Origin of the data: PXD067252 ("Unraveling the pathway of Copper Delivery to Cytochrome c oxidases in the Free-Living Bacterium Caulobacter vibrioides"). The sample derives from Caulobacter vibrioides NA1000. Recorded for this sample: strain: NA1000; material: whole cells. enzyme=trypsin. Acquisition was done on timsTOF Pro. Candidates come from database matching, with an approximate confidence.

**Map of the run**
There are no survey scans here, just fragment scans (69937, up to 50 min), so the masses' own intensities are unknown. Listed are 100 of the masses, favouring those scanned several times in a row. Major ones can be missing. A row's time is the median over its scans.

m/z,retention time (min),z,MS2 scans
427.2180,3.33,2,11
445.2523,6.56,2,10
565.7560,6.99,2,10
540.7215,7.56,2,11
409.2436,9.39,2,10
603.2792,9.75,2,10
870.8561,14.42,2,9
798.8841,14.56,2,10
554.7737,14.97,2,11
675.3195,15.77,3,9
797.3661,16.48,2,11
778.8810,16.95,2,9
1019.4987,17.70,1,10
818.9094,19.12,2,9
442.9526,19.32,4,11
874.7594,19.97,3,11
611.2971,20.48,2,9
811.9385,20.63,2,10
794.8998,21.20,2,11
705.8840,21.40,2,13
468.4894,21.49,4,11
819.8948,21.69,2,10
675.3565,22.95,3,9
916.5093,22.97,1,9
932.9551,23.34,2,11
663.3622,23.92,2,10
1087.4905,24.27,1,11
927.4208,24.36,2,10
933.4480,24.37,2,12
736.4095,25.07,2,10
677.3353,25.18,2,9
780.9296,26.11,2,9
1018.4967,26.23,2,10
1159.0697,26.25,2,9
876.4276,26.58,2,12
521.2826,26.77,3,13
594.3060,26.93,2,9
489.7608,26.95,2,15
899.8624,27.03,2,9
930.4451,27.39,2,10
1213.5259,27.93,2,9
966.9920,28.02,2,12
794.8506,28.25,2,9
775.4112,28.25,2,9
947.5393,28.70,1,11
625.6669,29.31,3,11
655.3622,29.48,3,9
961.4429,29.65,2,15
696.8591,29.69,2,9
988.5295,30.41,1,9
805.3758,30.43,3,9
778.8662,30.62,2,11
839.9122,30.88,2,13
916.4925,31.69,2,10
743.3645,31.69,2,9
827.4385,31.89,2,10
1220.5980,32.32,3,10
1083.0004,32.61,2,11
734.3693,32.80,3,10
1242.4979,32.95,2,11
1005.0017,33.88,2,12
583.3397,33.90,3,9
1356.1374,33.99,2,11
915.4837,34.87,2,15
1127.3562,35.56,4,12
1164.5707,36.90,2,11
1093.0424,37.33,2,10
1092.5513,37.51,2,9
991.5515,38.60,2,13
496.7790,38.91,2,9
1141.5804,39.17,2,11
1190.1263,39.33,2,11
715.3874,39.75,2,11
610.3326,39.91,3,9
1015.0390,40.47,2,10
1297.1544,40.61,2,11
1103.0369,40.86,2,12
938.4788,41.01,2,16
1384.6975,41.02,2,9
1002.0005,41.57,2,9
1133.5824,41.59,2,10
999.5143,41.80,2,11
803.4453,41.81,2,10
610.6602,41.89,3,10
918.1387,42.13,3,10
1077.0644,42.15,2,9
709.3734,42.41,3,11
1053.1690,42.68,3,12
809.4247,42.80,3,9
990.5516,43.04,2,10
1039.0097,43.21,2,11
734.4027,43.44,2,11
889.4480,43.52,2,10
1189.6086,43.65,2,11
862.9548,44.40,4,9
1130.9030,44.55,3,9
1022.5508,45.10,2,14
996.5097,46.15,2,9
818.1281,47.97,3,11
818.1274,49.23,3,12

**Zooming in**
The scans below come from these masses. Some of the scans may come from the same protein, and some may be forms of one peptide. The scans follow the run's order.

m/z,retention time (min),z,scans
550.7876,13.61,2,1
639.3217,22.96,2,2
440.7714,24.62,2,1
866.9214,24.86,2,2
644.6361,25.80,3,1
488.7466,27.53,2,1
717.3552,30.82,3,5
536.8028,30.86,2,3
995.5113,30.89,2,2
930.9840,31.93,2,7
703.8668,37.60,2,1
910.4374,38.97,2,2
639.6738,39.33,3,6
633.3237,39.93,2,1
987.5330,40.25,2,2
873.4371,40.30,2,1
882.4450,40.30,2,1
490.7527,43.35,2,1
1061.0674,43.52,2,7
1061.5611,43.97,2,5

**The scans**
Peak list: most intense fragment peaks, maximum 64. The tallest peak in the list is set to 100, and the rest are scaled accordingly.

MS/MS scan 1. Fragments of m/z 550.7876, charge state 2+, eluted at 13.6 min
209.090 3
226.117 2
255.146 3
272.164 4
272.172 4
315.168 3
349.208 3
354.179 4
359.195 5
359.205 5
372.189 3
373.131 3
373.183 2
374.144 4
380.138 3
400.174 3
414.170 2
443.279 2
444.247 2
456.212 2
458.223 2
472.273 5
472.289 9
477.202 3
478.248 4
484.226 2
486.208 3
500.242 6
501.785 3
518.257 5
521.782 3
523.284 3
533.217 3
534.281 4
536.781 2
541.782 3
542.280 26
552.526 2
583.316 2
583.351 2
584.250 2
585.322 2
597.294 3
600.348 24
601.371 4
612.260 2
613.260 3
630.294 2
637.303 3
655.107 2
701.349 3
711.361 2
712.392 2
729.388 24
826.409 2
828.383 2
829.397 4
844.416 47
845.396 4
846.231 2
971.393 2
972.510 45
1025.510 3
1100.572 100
Peaks accounted for: 255.146 = y2-17, 272.172 = y2, 315.168 = AKD internal, 354.179 = b4-18, 359.205 = y3, 372.189 = b4, 458.223 = EQLS internal, 472.289 = y4, 478.248 = y8-17(2+), 541.782 = p-18(2+), 542.280 = p-17(2+), 583.316 = y5-17, 600.348 = y5, 612.260 = b6-17, 729.388 = y6, 826.409 = y7-18, 829.397 = b8, 844.416 = y7, 972.510 = y8, 1100.572 = p
Suggested sequence: GAKDEQLSPR
Reliability: high
From: Large ribosomal subunit protein bL28 (rpmB, B8H0R5)

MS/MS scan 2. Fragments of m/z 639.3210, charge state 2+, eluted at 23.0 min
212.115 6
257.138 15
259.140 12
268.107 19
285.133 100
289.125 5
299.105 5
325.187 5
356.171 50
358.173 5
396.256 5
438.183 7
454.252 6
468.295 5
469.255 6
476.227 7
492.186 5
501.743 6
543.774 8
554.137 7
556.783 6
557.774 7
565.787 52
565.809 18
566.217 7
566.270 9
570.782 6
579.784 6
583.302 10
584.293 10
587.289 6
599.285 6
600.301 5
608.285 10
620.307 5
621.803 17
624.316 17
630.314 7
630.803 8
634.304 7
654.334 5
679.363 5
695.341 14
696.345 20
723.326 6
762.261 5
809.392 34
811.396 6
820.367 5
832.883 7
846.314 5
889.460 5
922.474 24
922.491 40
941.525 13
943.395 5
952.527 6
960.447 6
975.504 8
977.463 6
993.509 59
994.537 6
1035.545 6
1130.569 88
Peaks accounted for: 257.138 = a2, 259.140 = y2-17, 285.133 = b2, 356.171 = b3, 469.255 = b4, 501.743 = b9(2+), 556.783 = y10-18(2+), 565.787 = y10(2+), 566.270 = b5-17, 583.302 = b5, 630.314 = p-18(2+), 630.803 = p-17(2+), 654.334 = b6, 695.341 = y6, 809.392 = y7, 922.474 = y8, 975.504 = y9-18, 993.509 = y9, 1130.569 = y10
Suggested sequence: FHALNAAYNTR
Reliability: high
From: 2-oxo-4-hydroxy-4-carboxy-5-ureidoimidazoline decarboxylase (CCNA_02689, A0A0H3CCU1)

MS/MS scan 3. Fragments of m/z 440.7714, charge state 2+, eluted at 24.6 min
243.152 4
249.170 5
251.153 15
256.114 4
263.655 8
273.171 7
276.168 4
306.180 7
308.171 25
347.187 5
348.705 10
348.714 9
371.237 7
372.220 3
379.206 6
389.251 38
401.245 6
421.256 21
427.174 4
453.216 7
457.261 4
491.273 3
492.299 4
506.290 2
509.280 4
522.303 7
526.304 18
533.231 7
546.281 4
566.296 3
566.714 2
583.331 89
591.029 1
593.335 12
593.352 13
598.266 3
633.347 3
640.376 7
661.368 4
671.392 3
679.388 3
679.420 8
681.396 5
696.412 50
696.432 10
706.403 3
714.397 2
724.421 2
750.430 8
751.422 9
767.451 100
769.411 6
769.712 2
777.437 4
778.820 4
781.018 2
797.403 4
Peaks accounted for: 263.655 = y4(2+), 276.168 = y2, 308.171 = LGH internal, 348.714 = y6(2+), 371.237 = y3-18, 372.220 = y3-17, 379.206 = ALGH internal, 389.251 = y3, 421.256 = LGHL internal, 492.299 = b5, 509.280 = y4-17, 526.304 = y4, 566.296 = y5-17, 583.331 = y5, 679.388 = y6-17, 696.412 = y6, 750.430 = y7-17, 767.451 = y7
Suggested sequence: IALGHLTR
Reliability: high
From: DUF2891 domain-containing protein (CCNA_01256, A0A0H3C6W9)

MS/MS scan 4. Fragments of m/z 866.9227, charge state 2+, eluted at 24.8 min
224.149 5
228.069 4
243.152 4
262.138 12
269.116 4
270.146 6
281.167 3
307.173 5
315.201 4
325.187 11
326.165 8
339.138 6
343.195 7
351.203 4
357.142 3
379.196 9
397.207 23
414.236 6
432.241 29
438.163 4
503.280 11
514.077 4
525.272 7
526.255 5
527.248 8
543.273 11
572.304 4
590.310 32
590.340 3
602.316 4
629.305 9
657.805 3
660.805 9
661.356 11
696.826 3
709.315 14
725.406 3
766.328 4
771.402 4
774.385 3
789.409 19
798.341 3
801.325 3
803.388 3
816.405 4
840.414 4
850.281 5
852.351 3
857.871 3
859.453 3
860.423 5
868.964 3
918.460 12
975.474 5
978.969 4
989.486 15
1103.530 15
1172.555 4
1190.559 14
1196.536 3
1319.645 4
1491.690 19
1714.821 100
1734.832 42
Peaks accounted for: 262.138 = y2, 315.201 = a3, 325.187 = b3-18, 326.165 = b3-17, 343.195 = b3, 397.207 = b4-17, 414.236 = b4, 432.241 = y4, 503.280 = y5, 525.272 = b5-18, 526.255 = b5-17, 543.273 = b5, 572.304 = y6-18, 590.310 = y6, 661.356 = y7, 771.402 = y8-18, 789.409 = y8, 918.460 = y9, 989.486 = y10, 1103.530 = y11, 1172.555 = y12-18, 1190.559 = y12, 1491.690 = y15
Suggested sequence: QLTAESNAEQASAGLDK
Reliability: high
From: 2-oxo-4-hydroxy-4-carboxy-5-ureidoimidazoline decarboxylase (CCNA_02689, A0A0H3CCU1)

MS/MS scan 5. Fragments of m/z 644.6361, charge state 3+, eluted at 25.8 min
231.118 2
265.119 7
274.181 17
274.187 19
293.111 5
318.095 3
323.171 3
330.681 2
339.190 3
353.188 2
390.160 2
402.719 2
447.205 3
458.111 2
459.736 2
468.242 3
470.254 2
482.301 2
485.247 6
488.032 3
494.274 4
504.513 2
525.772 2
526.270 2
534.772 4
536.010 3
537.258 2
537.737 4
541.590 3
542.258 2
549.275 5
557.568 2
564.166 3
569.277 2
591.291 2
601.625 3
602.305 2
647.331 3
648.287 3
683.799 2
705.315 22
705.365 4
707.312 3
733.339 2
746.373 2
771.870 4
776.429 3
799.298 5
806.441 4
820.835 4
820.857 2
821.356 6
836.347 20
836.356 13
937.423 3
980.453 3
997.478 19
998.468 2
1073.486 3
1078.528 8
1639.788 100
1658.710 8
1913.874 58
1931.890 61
Peaks accounted for: 265.119 = a2, 274.187 = y2, 293.111 = b2, 318.095 = SDD internal, 390.160 = b3, 494.274 = KLDH internal, 601.625 = y16(3+), 648.287 = y6, 705.315 = y7, 705.365 = PNKLDH internal, 771.870 = y14(2+), 820.857 = b15-18(2+), 821.356 = b15-17(2+), 836.356 = y8, 980.453 = b8-17, 997.478 = b8, 1078.528 = b9-18, 1639.788 = y15, 1658.710 = b15, 1931.890 = p
Suggested sequence: EYPNKLDHVMGGSDDVR
Reliability: fairly high
From: DUF2891 domain-containing protein (CCNA_01256, A0A0H3C6W9)

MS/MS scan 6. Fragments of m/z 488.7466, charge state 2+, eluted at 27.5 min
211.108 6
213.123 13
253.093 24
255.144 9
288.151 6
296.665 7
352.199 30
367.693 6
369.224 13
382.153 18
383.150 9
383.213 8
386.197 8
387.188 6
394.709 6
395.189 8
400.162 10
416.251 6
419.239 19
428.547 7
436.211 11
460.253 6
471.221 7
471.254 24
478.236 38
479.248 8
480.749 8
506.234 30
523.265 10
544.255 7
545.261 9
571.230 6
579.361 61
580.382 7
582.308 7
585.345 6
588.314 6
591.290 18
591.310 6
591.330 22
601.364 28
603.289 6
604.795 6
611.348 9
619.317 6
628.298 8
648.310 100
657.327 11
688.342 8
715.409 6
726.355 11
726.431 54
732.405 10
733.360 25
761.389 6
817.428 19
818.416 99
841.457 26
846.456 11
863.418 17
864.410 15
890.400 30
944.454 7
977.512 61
Peaks accounted for: 386.197 = b5, 419.239 = y3, 591.290 = y5, 648.310 = y6, 761.389 = y7, 818.416 = y8
Suggested sequence: SAGLGGDMIR
Reliability: high
From: Putative acyl-CoA synthetase CCNA_01223 (CCNA_01223, A0A0H3C605)

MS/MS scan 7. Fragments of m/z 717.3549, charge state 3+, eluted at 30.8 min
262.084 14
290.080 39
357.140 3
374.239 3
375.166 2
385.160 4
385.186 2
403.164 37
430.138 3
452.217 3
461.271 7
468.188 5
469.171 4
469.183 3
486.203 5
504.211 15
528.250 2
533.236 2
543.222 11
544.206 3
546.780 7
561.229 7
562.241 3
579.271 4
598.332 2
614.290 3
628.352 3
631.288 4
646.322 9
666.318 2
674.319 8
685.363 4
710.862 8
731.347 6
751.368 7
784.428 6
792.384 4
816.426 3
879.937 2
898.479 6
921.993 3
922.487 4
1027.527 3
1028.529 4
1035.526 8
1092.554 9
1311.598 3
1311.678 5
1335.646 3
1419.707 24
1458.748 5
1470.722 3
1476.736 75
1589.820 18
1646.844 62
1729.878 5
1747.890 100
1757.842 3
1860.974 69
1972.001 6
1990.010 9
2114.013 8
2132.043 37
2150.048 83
Peaks accounted for: 262.084 = a2, 290.080 = b2, 374.239 = y3, 375.166 = a3, 403.164 = b3, 461.271 = y4, 486.203 = b4-18, 504.211 = b4, 533.236 = a5, 543.222 = b5-18, 546.780 = y10(2+), 561.229 = b5, 598.332 = y5, 646.322 = a6, 674.319 = b6, 685.363 = y6, 731.347 = b7, 784.428 = y7, 898.479 = y8, 921.993 = y18-18(2+), 922.487 = y18-17(2+), 1035.526 = y9, 1092.554 = y10, 1419.707 = y13, 1476.736 = y14, 1589.820 = y15, 1646.844 = y16, 1729.878 = y17-18, 1747.890 = y17, 1860.974 = y18, 1972.001 = y19-18, 1990.010 = y19, 2150.048 = p
Suggested sequence: C[Carbamidomethyl]ELTGIGPMVGHNVSHSNIK
Reliability: high
From: Large ribosomal subunit protein bL28 (rpmB, B8H0R5)

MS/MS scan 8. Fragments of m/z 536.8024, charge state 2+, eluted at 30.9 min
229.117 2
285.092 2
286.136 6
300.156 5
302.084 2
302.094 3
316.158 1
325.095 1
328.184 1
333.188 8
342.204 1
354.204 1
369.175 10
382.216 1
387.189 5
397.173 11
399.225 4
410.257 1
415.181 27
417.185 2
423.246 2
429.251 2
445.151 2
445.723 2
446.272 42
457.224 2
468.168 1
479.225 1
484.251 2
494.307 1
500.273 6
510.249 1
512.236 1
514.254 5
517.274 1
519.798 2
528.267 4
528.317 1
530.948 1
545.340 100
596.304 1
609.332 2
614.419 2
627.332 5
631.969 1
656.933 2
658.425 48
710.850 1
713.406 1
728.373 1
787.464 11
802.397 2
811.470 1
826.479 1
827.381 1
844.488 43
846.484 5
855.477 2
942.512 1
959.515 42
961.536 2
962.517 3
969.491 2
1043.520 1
Peaks accounted for: 229.117 = b2, 286.136 = b3, 300.156 = GEI internal, 316.158 = y3-17, 333.188 = y3, 342.204 = EIV internal, 387.189 = a4, 397.173 = b4-18, 399.225 = GEIV internal, 415.181 = b4, 429.251 = y4-17, 446.272 = y4, 500.273 = a5, 510.249 = b5-18, 528.267 = b5, 528.317 = y5-17, 545.340 = y5, 609.332 = b6-18, 627.332 = b6, 658.425 = y6, 787.464 = y7, 826.479 = y8-18, 844.488 = y8, 959.515 = y9
Suggested sequence: IDGEIVITGR
Reliability: high
From: Putative acyl-CoA synthetase CCNA_01223 (CCNA_01223, A0A0H3C605)

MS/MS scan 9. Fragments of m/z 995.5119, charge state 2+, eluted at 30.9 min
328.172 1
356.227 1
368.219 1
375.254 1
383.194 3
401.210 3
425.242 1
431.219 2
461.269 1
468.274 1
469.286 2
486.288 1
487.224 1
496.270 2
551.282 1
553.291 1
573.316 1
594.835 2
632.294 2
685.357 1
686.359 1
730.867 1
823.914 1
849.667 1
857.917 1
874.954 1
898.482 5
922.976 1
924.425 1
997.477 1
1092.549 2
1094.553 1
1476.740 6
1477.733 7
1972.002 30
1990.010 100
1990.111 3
Against scan 7, the neutral mass is about 160.03 Da lighter. The peaks in common include that scan's y4, y6 and y14.
Peaks accounted for: 356.227 = y3-18, 383.194 = b4-18, 401.210 = b4, 461.269 = y4, 496.270 = b5-18, 553.291 = b6-18, 685.357 = y6, 823.914 = y16(2+), 898.482 = b9, 1092.549 = b11, 1476.740 = y14, 1477.733 = y14 isotope, 1990.010 = p
Suggested sequence: ELTGIGPMVGHNVSHSNIK
Reliability: fairly high
From: Large ribosomal subunit protein bL28 (rpmB, B8H0R5)

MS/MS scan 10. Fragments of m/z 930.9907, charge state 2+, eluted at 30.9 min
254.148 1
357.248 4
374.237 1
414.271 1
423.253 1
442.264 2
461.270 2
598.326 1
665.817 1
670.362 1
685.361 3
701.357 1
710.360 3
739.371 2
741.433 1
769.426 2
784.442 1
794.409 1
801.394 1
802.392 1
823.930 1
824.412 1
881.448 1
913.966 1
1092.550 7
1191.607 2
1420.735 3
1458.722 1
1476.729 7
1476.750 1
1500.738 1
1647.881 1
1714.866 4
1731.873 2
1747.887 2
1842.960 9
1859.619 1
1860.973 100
Compared with scan 9, the neutral mass is about 129.04 Da lighter. Shared peaks include that scan's y4, y6, y14 and y16(2+). Shifted by that mass: that scan's b9 to 769.426 (b8 here).
Peaks accounted for: 254.148 = b3-18, 374.237 = y3, 414.271 = a5, 442.264 = b5, 461.270 = y4, 598.326 = y5, 670.362 = b7, 685.361 = y6, 701.357 = y13-18(2+), 710.360 = y13(2+), 741.433 = a8, 769.426 = b8, 801.394 = b16(2+), 823.930 = y16(2+), 881.448 = y8-17, 1092.550 = y10, 1191.607 = y11, 1458.722 = y14-18, 1476.729 = y14, 1714.866 = b17, 1747.887 = y17, 1860.973 = p
Suggested sequence: LTGIGPMVGHNVSHSNIK
Reliability: high
From: Large ribosomal subunit protein bL28 (rpmB, B8H0R5)

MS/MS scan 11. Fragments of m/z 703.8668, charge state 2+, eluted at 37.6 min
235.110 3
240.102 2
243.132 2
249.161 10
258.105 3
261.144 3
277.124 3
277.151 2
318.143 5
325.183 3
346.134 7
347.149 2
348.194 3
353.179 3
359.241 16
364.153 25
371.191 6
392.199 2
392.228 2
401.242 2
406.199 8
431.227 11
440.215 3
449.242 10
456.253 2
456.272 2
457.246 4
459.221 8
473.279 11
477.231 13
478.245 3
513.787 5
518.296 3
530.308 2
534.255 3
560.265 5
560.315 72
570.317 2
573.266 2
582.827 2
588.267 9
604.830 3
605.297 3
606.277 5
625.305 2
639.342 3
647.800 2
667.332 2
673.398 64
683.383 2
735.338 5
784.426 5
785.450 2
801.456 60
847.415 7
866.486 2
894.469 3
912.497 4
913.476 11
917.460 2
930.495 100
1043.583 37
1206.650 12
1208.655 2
Peaks accounted for: 243.132 = IE internal, 346.134 = b3-18, 348.194 = AYI internal, 353.179 = IEQ-18 internal, 359.241 = y3, 364.153 = b3, 371.191 = IEQ internal, 392.228 = y7-18(2+), 406.199 = YIE internal, 449.242 = a4, 456.253 = y4-17, 457.246 = y8-17(2+), 459.221 = b4-18, 473.279 = y4, 477.231 = b4, 513.787 = y9-17(2+), 534.255 = YIEQ internal, 560.315 = y5, 588.267 = b5-18, 606.277 = b5, 639.342 = y11(2+), 673.398 = y6, 784.426 = y7-17, 801.456 = y7, 847.415 = b7, 912.497 = y8-18, 913.476 = y8-17, 930.495 = y8, 1043.583 = y9, 1206.650 = y10
Suggested sequence: EAYIEQISNLAR
Reliability: high
From: Putative acyl-CoA synthetase CCNA_01223 (CCNA_01223, A0A0H3C605)

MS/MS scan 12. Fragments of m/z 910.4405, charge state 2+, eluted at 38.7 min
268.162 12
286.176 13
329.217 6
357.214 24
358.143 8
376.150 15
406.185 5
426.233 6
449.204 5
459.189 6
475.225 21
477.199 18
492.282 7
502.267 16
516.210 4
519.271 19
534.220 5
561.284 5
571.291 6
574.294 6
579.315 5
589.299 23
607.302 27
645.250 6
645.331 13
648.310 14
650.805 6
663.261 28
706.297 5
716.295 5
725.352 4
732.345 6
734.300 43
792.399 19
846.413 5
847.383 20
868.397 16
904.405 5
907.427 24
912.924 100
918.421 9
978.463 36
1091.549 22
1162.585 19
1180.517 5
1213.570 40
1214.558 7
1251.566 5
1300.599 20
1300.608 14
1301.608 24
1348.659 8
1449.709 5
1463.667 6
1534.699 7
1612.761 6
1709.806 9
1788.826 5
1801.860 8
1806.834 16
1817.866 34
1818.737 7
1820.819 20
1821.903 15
Peaks accounted for: 268.162 = b3-18, 286.176 = b3, 329.217 = a4, 357.214 = b4, 406.185 = y3, 449.204 = YSPT internal, 502.267 = b5-18, 519.271 = y4, 579.315 = a6, 589.299 = b6-18, 607.302 = b6, 648.310 = y5, 650.805 = y11(2+), 732.345 = y12(2+), 868.397 = y7, 1213.570 = y10, 1300.599 = y11, 1301.608 = b12, 1463.667 = y12, 1534.699 = y13
Suggested sequence: ATIAYSPTFGYELC[Carbamidomethyl]AR
Reliability: high
From: Putative acyl-CoA synthetase CCNA_01223 (CCNA_01223, A0A0H3C605)

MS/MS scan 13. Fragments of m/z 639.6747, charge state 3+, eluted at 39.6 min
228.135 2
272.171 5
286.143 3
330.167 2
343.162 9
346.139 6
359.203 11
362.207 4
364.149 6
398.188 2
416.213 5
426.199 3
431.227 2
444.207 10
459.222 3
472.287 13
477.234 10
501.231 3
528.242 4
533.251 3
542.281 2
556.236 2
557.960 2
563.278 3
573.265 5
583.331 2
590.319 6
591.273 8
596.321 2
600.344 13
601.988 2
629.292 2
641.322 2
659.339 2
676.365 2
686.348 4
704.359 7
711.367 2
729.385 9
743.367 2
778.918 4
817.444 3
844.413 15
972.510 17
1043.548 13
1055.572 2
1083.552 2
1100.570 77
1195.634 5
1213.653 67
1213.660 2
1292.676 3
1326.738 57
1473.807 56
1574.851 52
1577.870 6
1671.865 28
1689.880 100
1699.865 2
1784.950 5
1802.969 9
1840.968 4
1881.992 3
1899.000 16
Relative to scan 1, this peptide measures about 816.44 Da heavier. Shared peaks include scan 1's y2, y3, y4, y5, y6, y7 and y8.
Peaks accounted for: 228.135 = b3, 272.171 = y2, 330.167 = LDT internal, 343.162 = b4, 346.139 = DTF-18 internal, 359.203 = y3, 362.207 = TFL internal, 364.149 = DTF internal, 416.213 = a5, 426.199 = b5-18, 444.207 = b5, 472.287 = y4, 477.234 = LDTF internal, 501.231 = KDEQ internal, 563.278 = a6, 573.265 = b6-18, 591.273 = b6, 600.344 = y5, 659.339 = b13(2+), 676.365 = a7, 686.348 = b7-18, 704.359 = b7, 729.385 = y6, 778.918 = y14-18(2+), 817.444 = b8, 844.413 = y7, 972.510 = y8, 1043.548 = y9, 1083.552 = y10-17, 1100.570 = y10, 1195.634 = y11-18, 1213.653 = y11, 1326.738 = y12, 1473.807 = y13, 1574.851 = y14, 1671.865 = y15-18, 1689.880 = y15, 1784.950 = y16-18, 1802.969 = y16
Suggested sequence: GGLDTFLLGAKDEQLSPR
Reliability: high
From: Large ribosomal subunit protein bL28 (rpmB, B8H0R5)

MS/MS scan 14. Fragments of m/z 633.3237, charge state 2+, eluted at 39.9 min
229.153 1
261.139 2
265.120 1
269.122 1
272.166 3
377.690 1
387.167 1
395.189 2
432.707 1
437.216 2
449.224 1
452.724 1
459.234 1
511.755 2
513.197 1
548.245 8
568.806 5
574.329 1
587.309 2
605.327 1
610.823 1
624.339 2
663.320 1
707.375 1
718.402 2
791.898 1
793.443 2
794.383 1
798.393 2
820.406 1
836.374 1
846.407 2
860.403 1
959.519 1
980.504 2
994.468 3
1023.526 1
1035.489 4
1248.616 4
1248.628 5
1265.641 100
Peaks accounted for: 269.122 = b2-17, 548.245 = b4, 568.806 = y8(2+), 587.309 = y4-18, 605.327 = y4, 718.402 = y5, 980.504 = y7, 994.468 = b7, 1265.641 = p
Suggested sequence: ERFDLWFPR
Reliability: fairly high
From: DUF2891 domain-containing protein (CCNA_01256, A0A0H3C6W9)

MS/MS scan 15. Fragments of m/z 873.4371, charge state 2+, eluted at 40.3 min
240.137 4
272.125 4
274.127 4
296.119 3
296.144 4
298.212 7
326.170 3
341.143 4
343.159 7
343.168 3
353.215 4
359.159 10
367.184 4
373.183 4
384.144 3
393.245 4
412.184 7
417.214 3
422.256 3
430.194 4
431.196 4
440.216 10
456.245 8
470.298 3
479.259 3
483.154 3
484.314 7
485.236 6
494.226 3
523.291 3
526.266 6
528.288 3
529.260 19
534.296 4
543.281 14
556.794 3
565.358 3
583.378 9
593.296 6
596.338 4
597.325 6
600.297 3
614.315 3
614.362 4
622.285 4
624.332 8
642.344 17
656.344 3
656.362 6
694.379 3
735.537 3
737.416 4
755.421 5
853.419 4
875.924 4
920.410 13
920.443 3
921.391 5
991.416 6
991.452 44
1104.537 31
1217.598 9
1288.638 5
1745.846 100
Peaks accounted for: 272.125 = b3, 298.212 = ALL internal, 341.143 = b4-18, 359.159 = b4, 440.216 = b5-18, 529.260 = b6, 593.296 = y5, 600.297 = y11-18(2+), 624.332 = b7-18, 642.344 = b7, 737.416 = b8-18, 755.421 = b8, 920.410 = y8, 991.452 = y9, 1104.537 = y10, 1217.598 = y11, 1288.638 = y12
Suggested sequence: VGDSVALLAET[Dehydrated]DGDFVR
Reliability: low
Not ruled out: VGDSVALLAETD[Dehydrated]GDFVR (very low); VGDSVALLAE[Dehydrated]TDGDFVR (very low)
Localization is not certain.
From: Putative acyl-CoA synthetase CCNA_01223 (CCNA_01223, A0A0H3C605)

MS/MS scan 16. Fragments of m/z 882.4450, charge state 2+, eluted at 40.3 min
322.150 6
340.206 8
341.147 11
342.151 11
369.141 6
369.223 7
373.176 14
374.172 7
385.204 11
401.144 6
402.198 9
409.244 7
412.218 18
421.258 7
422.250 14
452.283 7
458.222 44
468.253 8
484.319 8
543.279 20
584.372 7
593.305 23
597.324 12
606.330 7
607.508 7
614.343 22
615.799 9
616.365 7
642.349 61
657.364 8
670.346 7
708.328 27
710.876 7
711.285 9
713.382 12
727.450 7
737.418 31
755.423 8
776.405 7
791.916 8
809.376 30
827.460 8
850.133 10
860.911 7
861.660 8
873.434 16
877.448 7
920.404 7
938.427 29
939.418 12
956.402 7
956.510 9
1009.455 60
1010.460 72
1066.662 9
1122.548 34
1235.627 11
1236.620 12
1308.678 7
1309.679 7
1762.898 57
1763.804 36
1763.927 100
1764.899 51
Peaks accounted for: 341.147 = b4-18, 421.258 = y3, 458.222 = b5, 593.305 = y5, 642.349 = b7, 708.328 = y6, 737.418 = b8-18, 755.423 = b8, 809.376 = y7, 873.434 = p-18(2+), 920.404 = y8-18, 938.427 = y8, 1009.455 = y9, 1010.460 = y9 isotope, 1122.548 = y10, 1235.627 = y11, 1236.620 = y11 isotope
Suggested sequence: VGDSVALLAETDGDFVR
Reliability: high
From: Putative acyl-CoA synthetase CCNA_01223 (CCNA_01223, A0A0H3C605)

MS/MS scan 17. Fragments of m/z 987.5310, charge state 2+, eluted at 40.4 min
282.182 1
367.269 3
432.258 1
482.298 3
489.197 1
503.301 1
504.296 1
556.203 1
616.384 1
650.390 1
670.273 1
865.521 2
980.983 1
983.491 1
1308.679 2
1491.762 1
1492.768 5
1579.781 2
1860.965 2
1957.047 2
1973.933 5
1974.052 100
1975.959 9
Peaks accounted for: 282.182 = b3, 482.298 = b5, 650.390 = b7, 1492.768 = y14, 1579.781 = y15, 1860.965 = y18, 1974.052 = p
Suggested sequence: LPALSPATLQSESLGQSFK
Reliability: fairly high
From: Large ribosomal subunit protein bL28 (rpmB, B8H0R5)

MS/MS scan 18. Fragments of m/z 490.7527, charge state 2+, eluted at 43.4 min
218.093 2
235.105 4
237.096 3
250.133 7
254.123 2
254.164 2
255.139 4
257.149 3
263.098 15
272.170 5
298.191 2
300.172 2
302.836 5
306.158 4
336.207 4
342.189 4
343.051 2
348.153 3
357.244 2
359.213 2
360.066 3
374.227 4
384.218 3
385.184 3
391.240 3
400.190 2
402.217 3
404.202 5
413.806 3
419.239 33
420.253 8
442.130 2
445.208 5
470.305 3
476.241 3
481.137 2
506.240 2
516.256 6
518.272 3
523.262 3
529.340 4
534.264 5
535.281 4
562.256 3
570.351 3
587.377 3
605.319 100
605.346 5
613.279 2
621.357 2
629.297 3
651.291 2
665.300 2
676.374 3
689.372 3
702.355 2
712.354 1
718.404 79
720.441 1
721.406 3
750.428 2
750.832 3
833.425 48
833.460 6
Against scan 14, the neutral mass is about 285.14 Da lighter. Recurring here: scan 14's y4 and y5. Moved by the same mass: that scan's b4 to 263.098 (b2 here).
Peaks accounted for: 235.105 = a2, 255.139 = y2-17, 263.098 = b2, 272.170 = y2, 402.217 = y3-17, 419.239 = y3, 534.264 = a4, 562.256 = b4, 605.319 = y4, 718.404 = y5, 833.425 = y6
Suggested sequence: FDLWFPR
Reliability: high
From: DUF2891 domain-containing protein (CCNA_01256, A0A0H3C6W9)

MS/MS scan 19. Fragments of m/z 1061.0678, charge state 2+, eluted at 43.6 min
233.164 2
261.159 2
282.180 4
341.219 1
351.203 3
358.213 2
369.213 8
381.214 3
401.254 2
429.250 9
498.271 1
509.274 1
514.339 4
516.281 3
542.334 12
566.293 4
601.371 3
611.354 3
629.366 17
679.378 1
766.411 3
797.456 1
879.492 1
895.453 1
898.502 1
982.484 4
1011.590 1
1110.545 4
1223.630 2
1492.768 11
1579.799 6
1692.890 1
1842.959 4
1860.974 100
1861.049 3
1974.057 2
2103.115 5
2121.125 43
Relative to scan 17, this peptide measures about 147.07 Da heavier. The peaks in common include scan 17's y14, y15 and y18. Shifted by that mass: scan 17's b3 to 429.250 (b4 here), b5 to 629.366 (b6 here), b7 to 797.456 (b8 here).
Peaks accounted for: 233.164 = a2, 261.159 = b2, 282.180 = LPA internal, 358.213 = b3, 369.213 = PALS internal, 381.214 = y3, 401.254 = a4, 429.250 = b4, 509.274 = y4, 514.339 = a5, 542.334 = b5, 566.293 = y5, 601.371 = a6, 611.354 = b6-18, 629.366 = b6, 679.378 = y6, 766.411 = y7, 797.456 = b8, 895.453 = y8, 898.502 = b9, 982.484 = y9, 1011.590 = b10, 1110.545 = y10, 1223.630 = y11, 1492.768 = y14, 1579.799 = y15, 1692.890 = y16, 1842.959 = y18-18, 1860.974 = y18, 1974.057 = y19, 2121.125 = p
Suggested sequence: FLPALSPATLQSESLGQSFK
Reliability: high
From: Large ribosomal subunit protein bL28 (rpmB, B8H0R5)

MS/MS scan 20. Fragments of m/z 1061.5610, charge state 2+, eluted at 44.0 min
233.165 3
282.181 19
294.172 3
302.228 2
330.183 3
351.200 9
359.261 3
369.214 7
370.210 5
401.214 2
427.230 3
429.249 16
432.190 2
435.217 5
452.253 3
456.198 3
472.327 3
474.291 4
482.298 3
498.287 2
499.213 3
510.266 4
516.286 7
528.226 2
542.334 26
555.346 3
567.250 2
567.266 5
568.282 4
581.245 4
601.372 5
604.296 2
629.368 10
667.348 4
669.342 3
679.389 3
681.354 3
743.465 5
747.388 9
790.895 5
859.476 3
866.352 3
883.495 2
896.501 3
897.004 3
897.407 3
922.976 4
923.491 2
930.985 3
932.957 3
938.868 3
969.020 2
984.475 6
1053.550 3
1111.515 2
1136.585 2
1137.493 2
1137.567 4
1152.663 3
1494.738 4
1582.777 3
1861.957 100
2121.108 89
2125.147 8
Peaks accounted for: nothing assigned
Suggested sequence: no reliable match

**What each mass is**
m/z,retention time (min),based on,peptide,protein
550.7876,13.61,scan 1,GAKDEQLSPR,rpmB
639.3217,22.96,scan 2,FHALNAAYNTR,2-oxo-4-hydroxy-4-carboxy-5-ureidoimidazoline decarboxylase (A0A0H3CCU1)
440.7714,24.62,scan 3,IALGHLTR,DUF2891 domain-containing protein (A0A0H3C6W9)
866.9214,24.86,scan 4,QLTAESNAEQASAGLDK,2-oxo-4-hydroxy-4-carboxy-5-ureidoimidazoline decarboxylase (A0A0H3CCU1)
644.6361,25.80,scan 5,EYPNKLDHVMGGSDDVR,DUF2891 domain-containing protein (A0A0H3C6W9)
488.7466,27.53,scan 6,SAGLGGDMIR,CCNA_01223
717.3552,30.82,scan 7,C[Carbamidomethyl]ELTGIGPMVGHNVSHSNIK,rpmB
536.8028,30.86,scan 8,IDGEIVITGR,CCNA_01223
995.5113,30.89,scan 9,ELTGIGPMVGHNVSHSNIK,rpmB
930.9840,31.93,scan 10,LTGIGPMVGHNVSHSNIK,rpmB
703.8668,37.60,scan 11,EAYIEQISNLAR,CCNA_01223
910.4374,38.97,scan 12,ATIAYSPTFGYELC[Carbamidomethyl]AR,CCNA_01223
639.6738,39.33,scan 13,GGLDTFLLGAKDEQLSPR,rpmB
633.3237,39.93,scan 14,ERFDLWFPR,DUF2891 domain-containing protein (A0A0H3C6W9)
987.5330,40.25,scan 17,LPALSPATLQSESLGQSFK,rpmB
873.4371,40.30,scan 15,VGDSVALLAET[Dehydrated]DGDFVR (site uncertain),CCNA_01223
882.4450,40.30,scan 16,VGDSVALLAETDGDFVR,CCNA_01223
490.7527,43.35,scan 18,FDLWFPR,DUF2891 domain-containing protein (A0A0H3C6W9)
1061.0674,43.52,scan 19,FLPALSPATLQSESLGQSFK,rpmB
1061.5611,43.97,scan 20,unknown,-

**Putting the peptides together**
- Scans 1, 7, 9, 10, 13, 17 and 19: 7 peptides of Large ribosomal subunit protein bL28 (rpmB, B8H0R5). These scans cover residues 5-24, 29-48 and 63-80 of its 99 residues.
- Scans 2 and 4: 2 peptides of 2-oxo-4-hydroxy-4-carboxy-5-ureidoimidazoline decarboxylase (CCNA_02689, A0A0H3CCU1). These scans cover residues 85-101 and 110-120 of its 174 residues.
- Scans 3, 5, 14 and 18: 4 peptides of DUF2891 domain-containing protein (CCNA_01256, A0A0H3C6W9). These scans cover residues 14-38 and 229-237 of its 331 residues.
- Scans 6, 8, 11, 12, 15 and 16: 5 peptides of Putative acyl-CoA synthetase CCNA_01223 (CCNA_01223, A0A0H3C605). These scans cover residues 74-90, 115-126, 270-285, 302-311 and 450-459 of its 572 residues.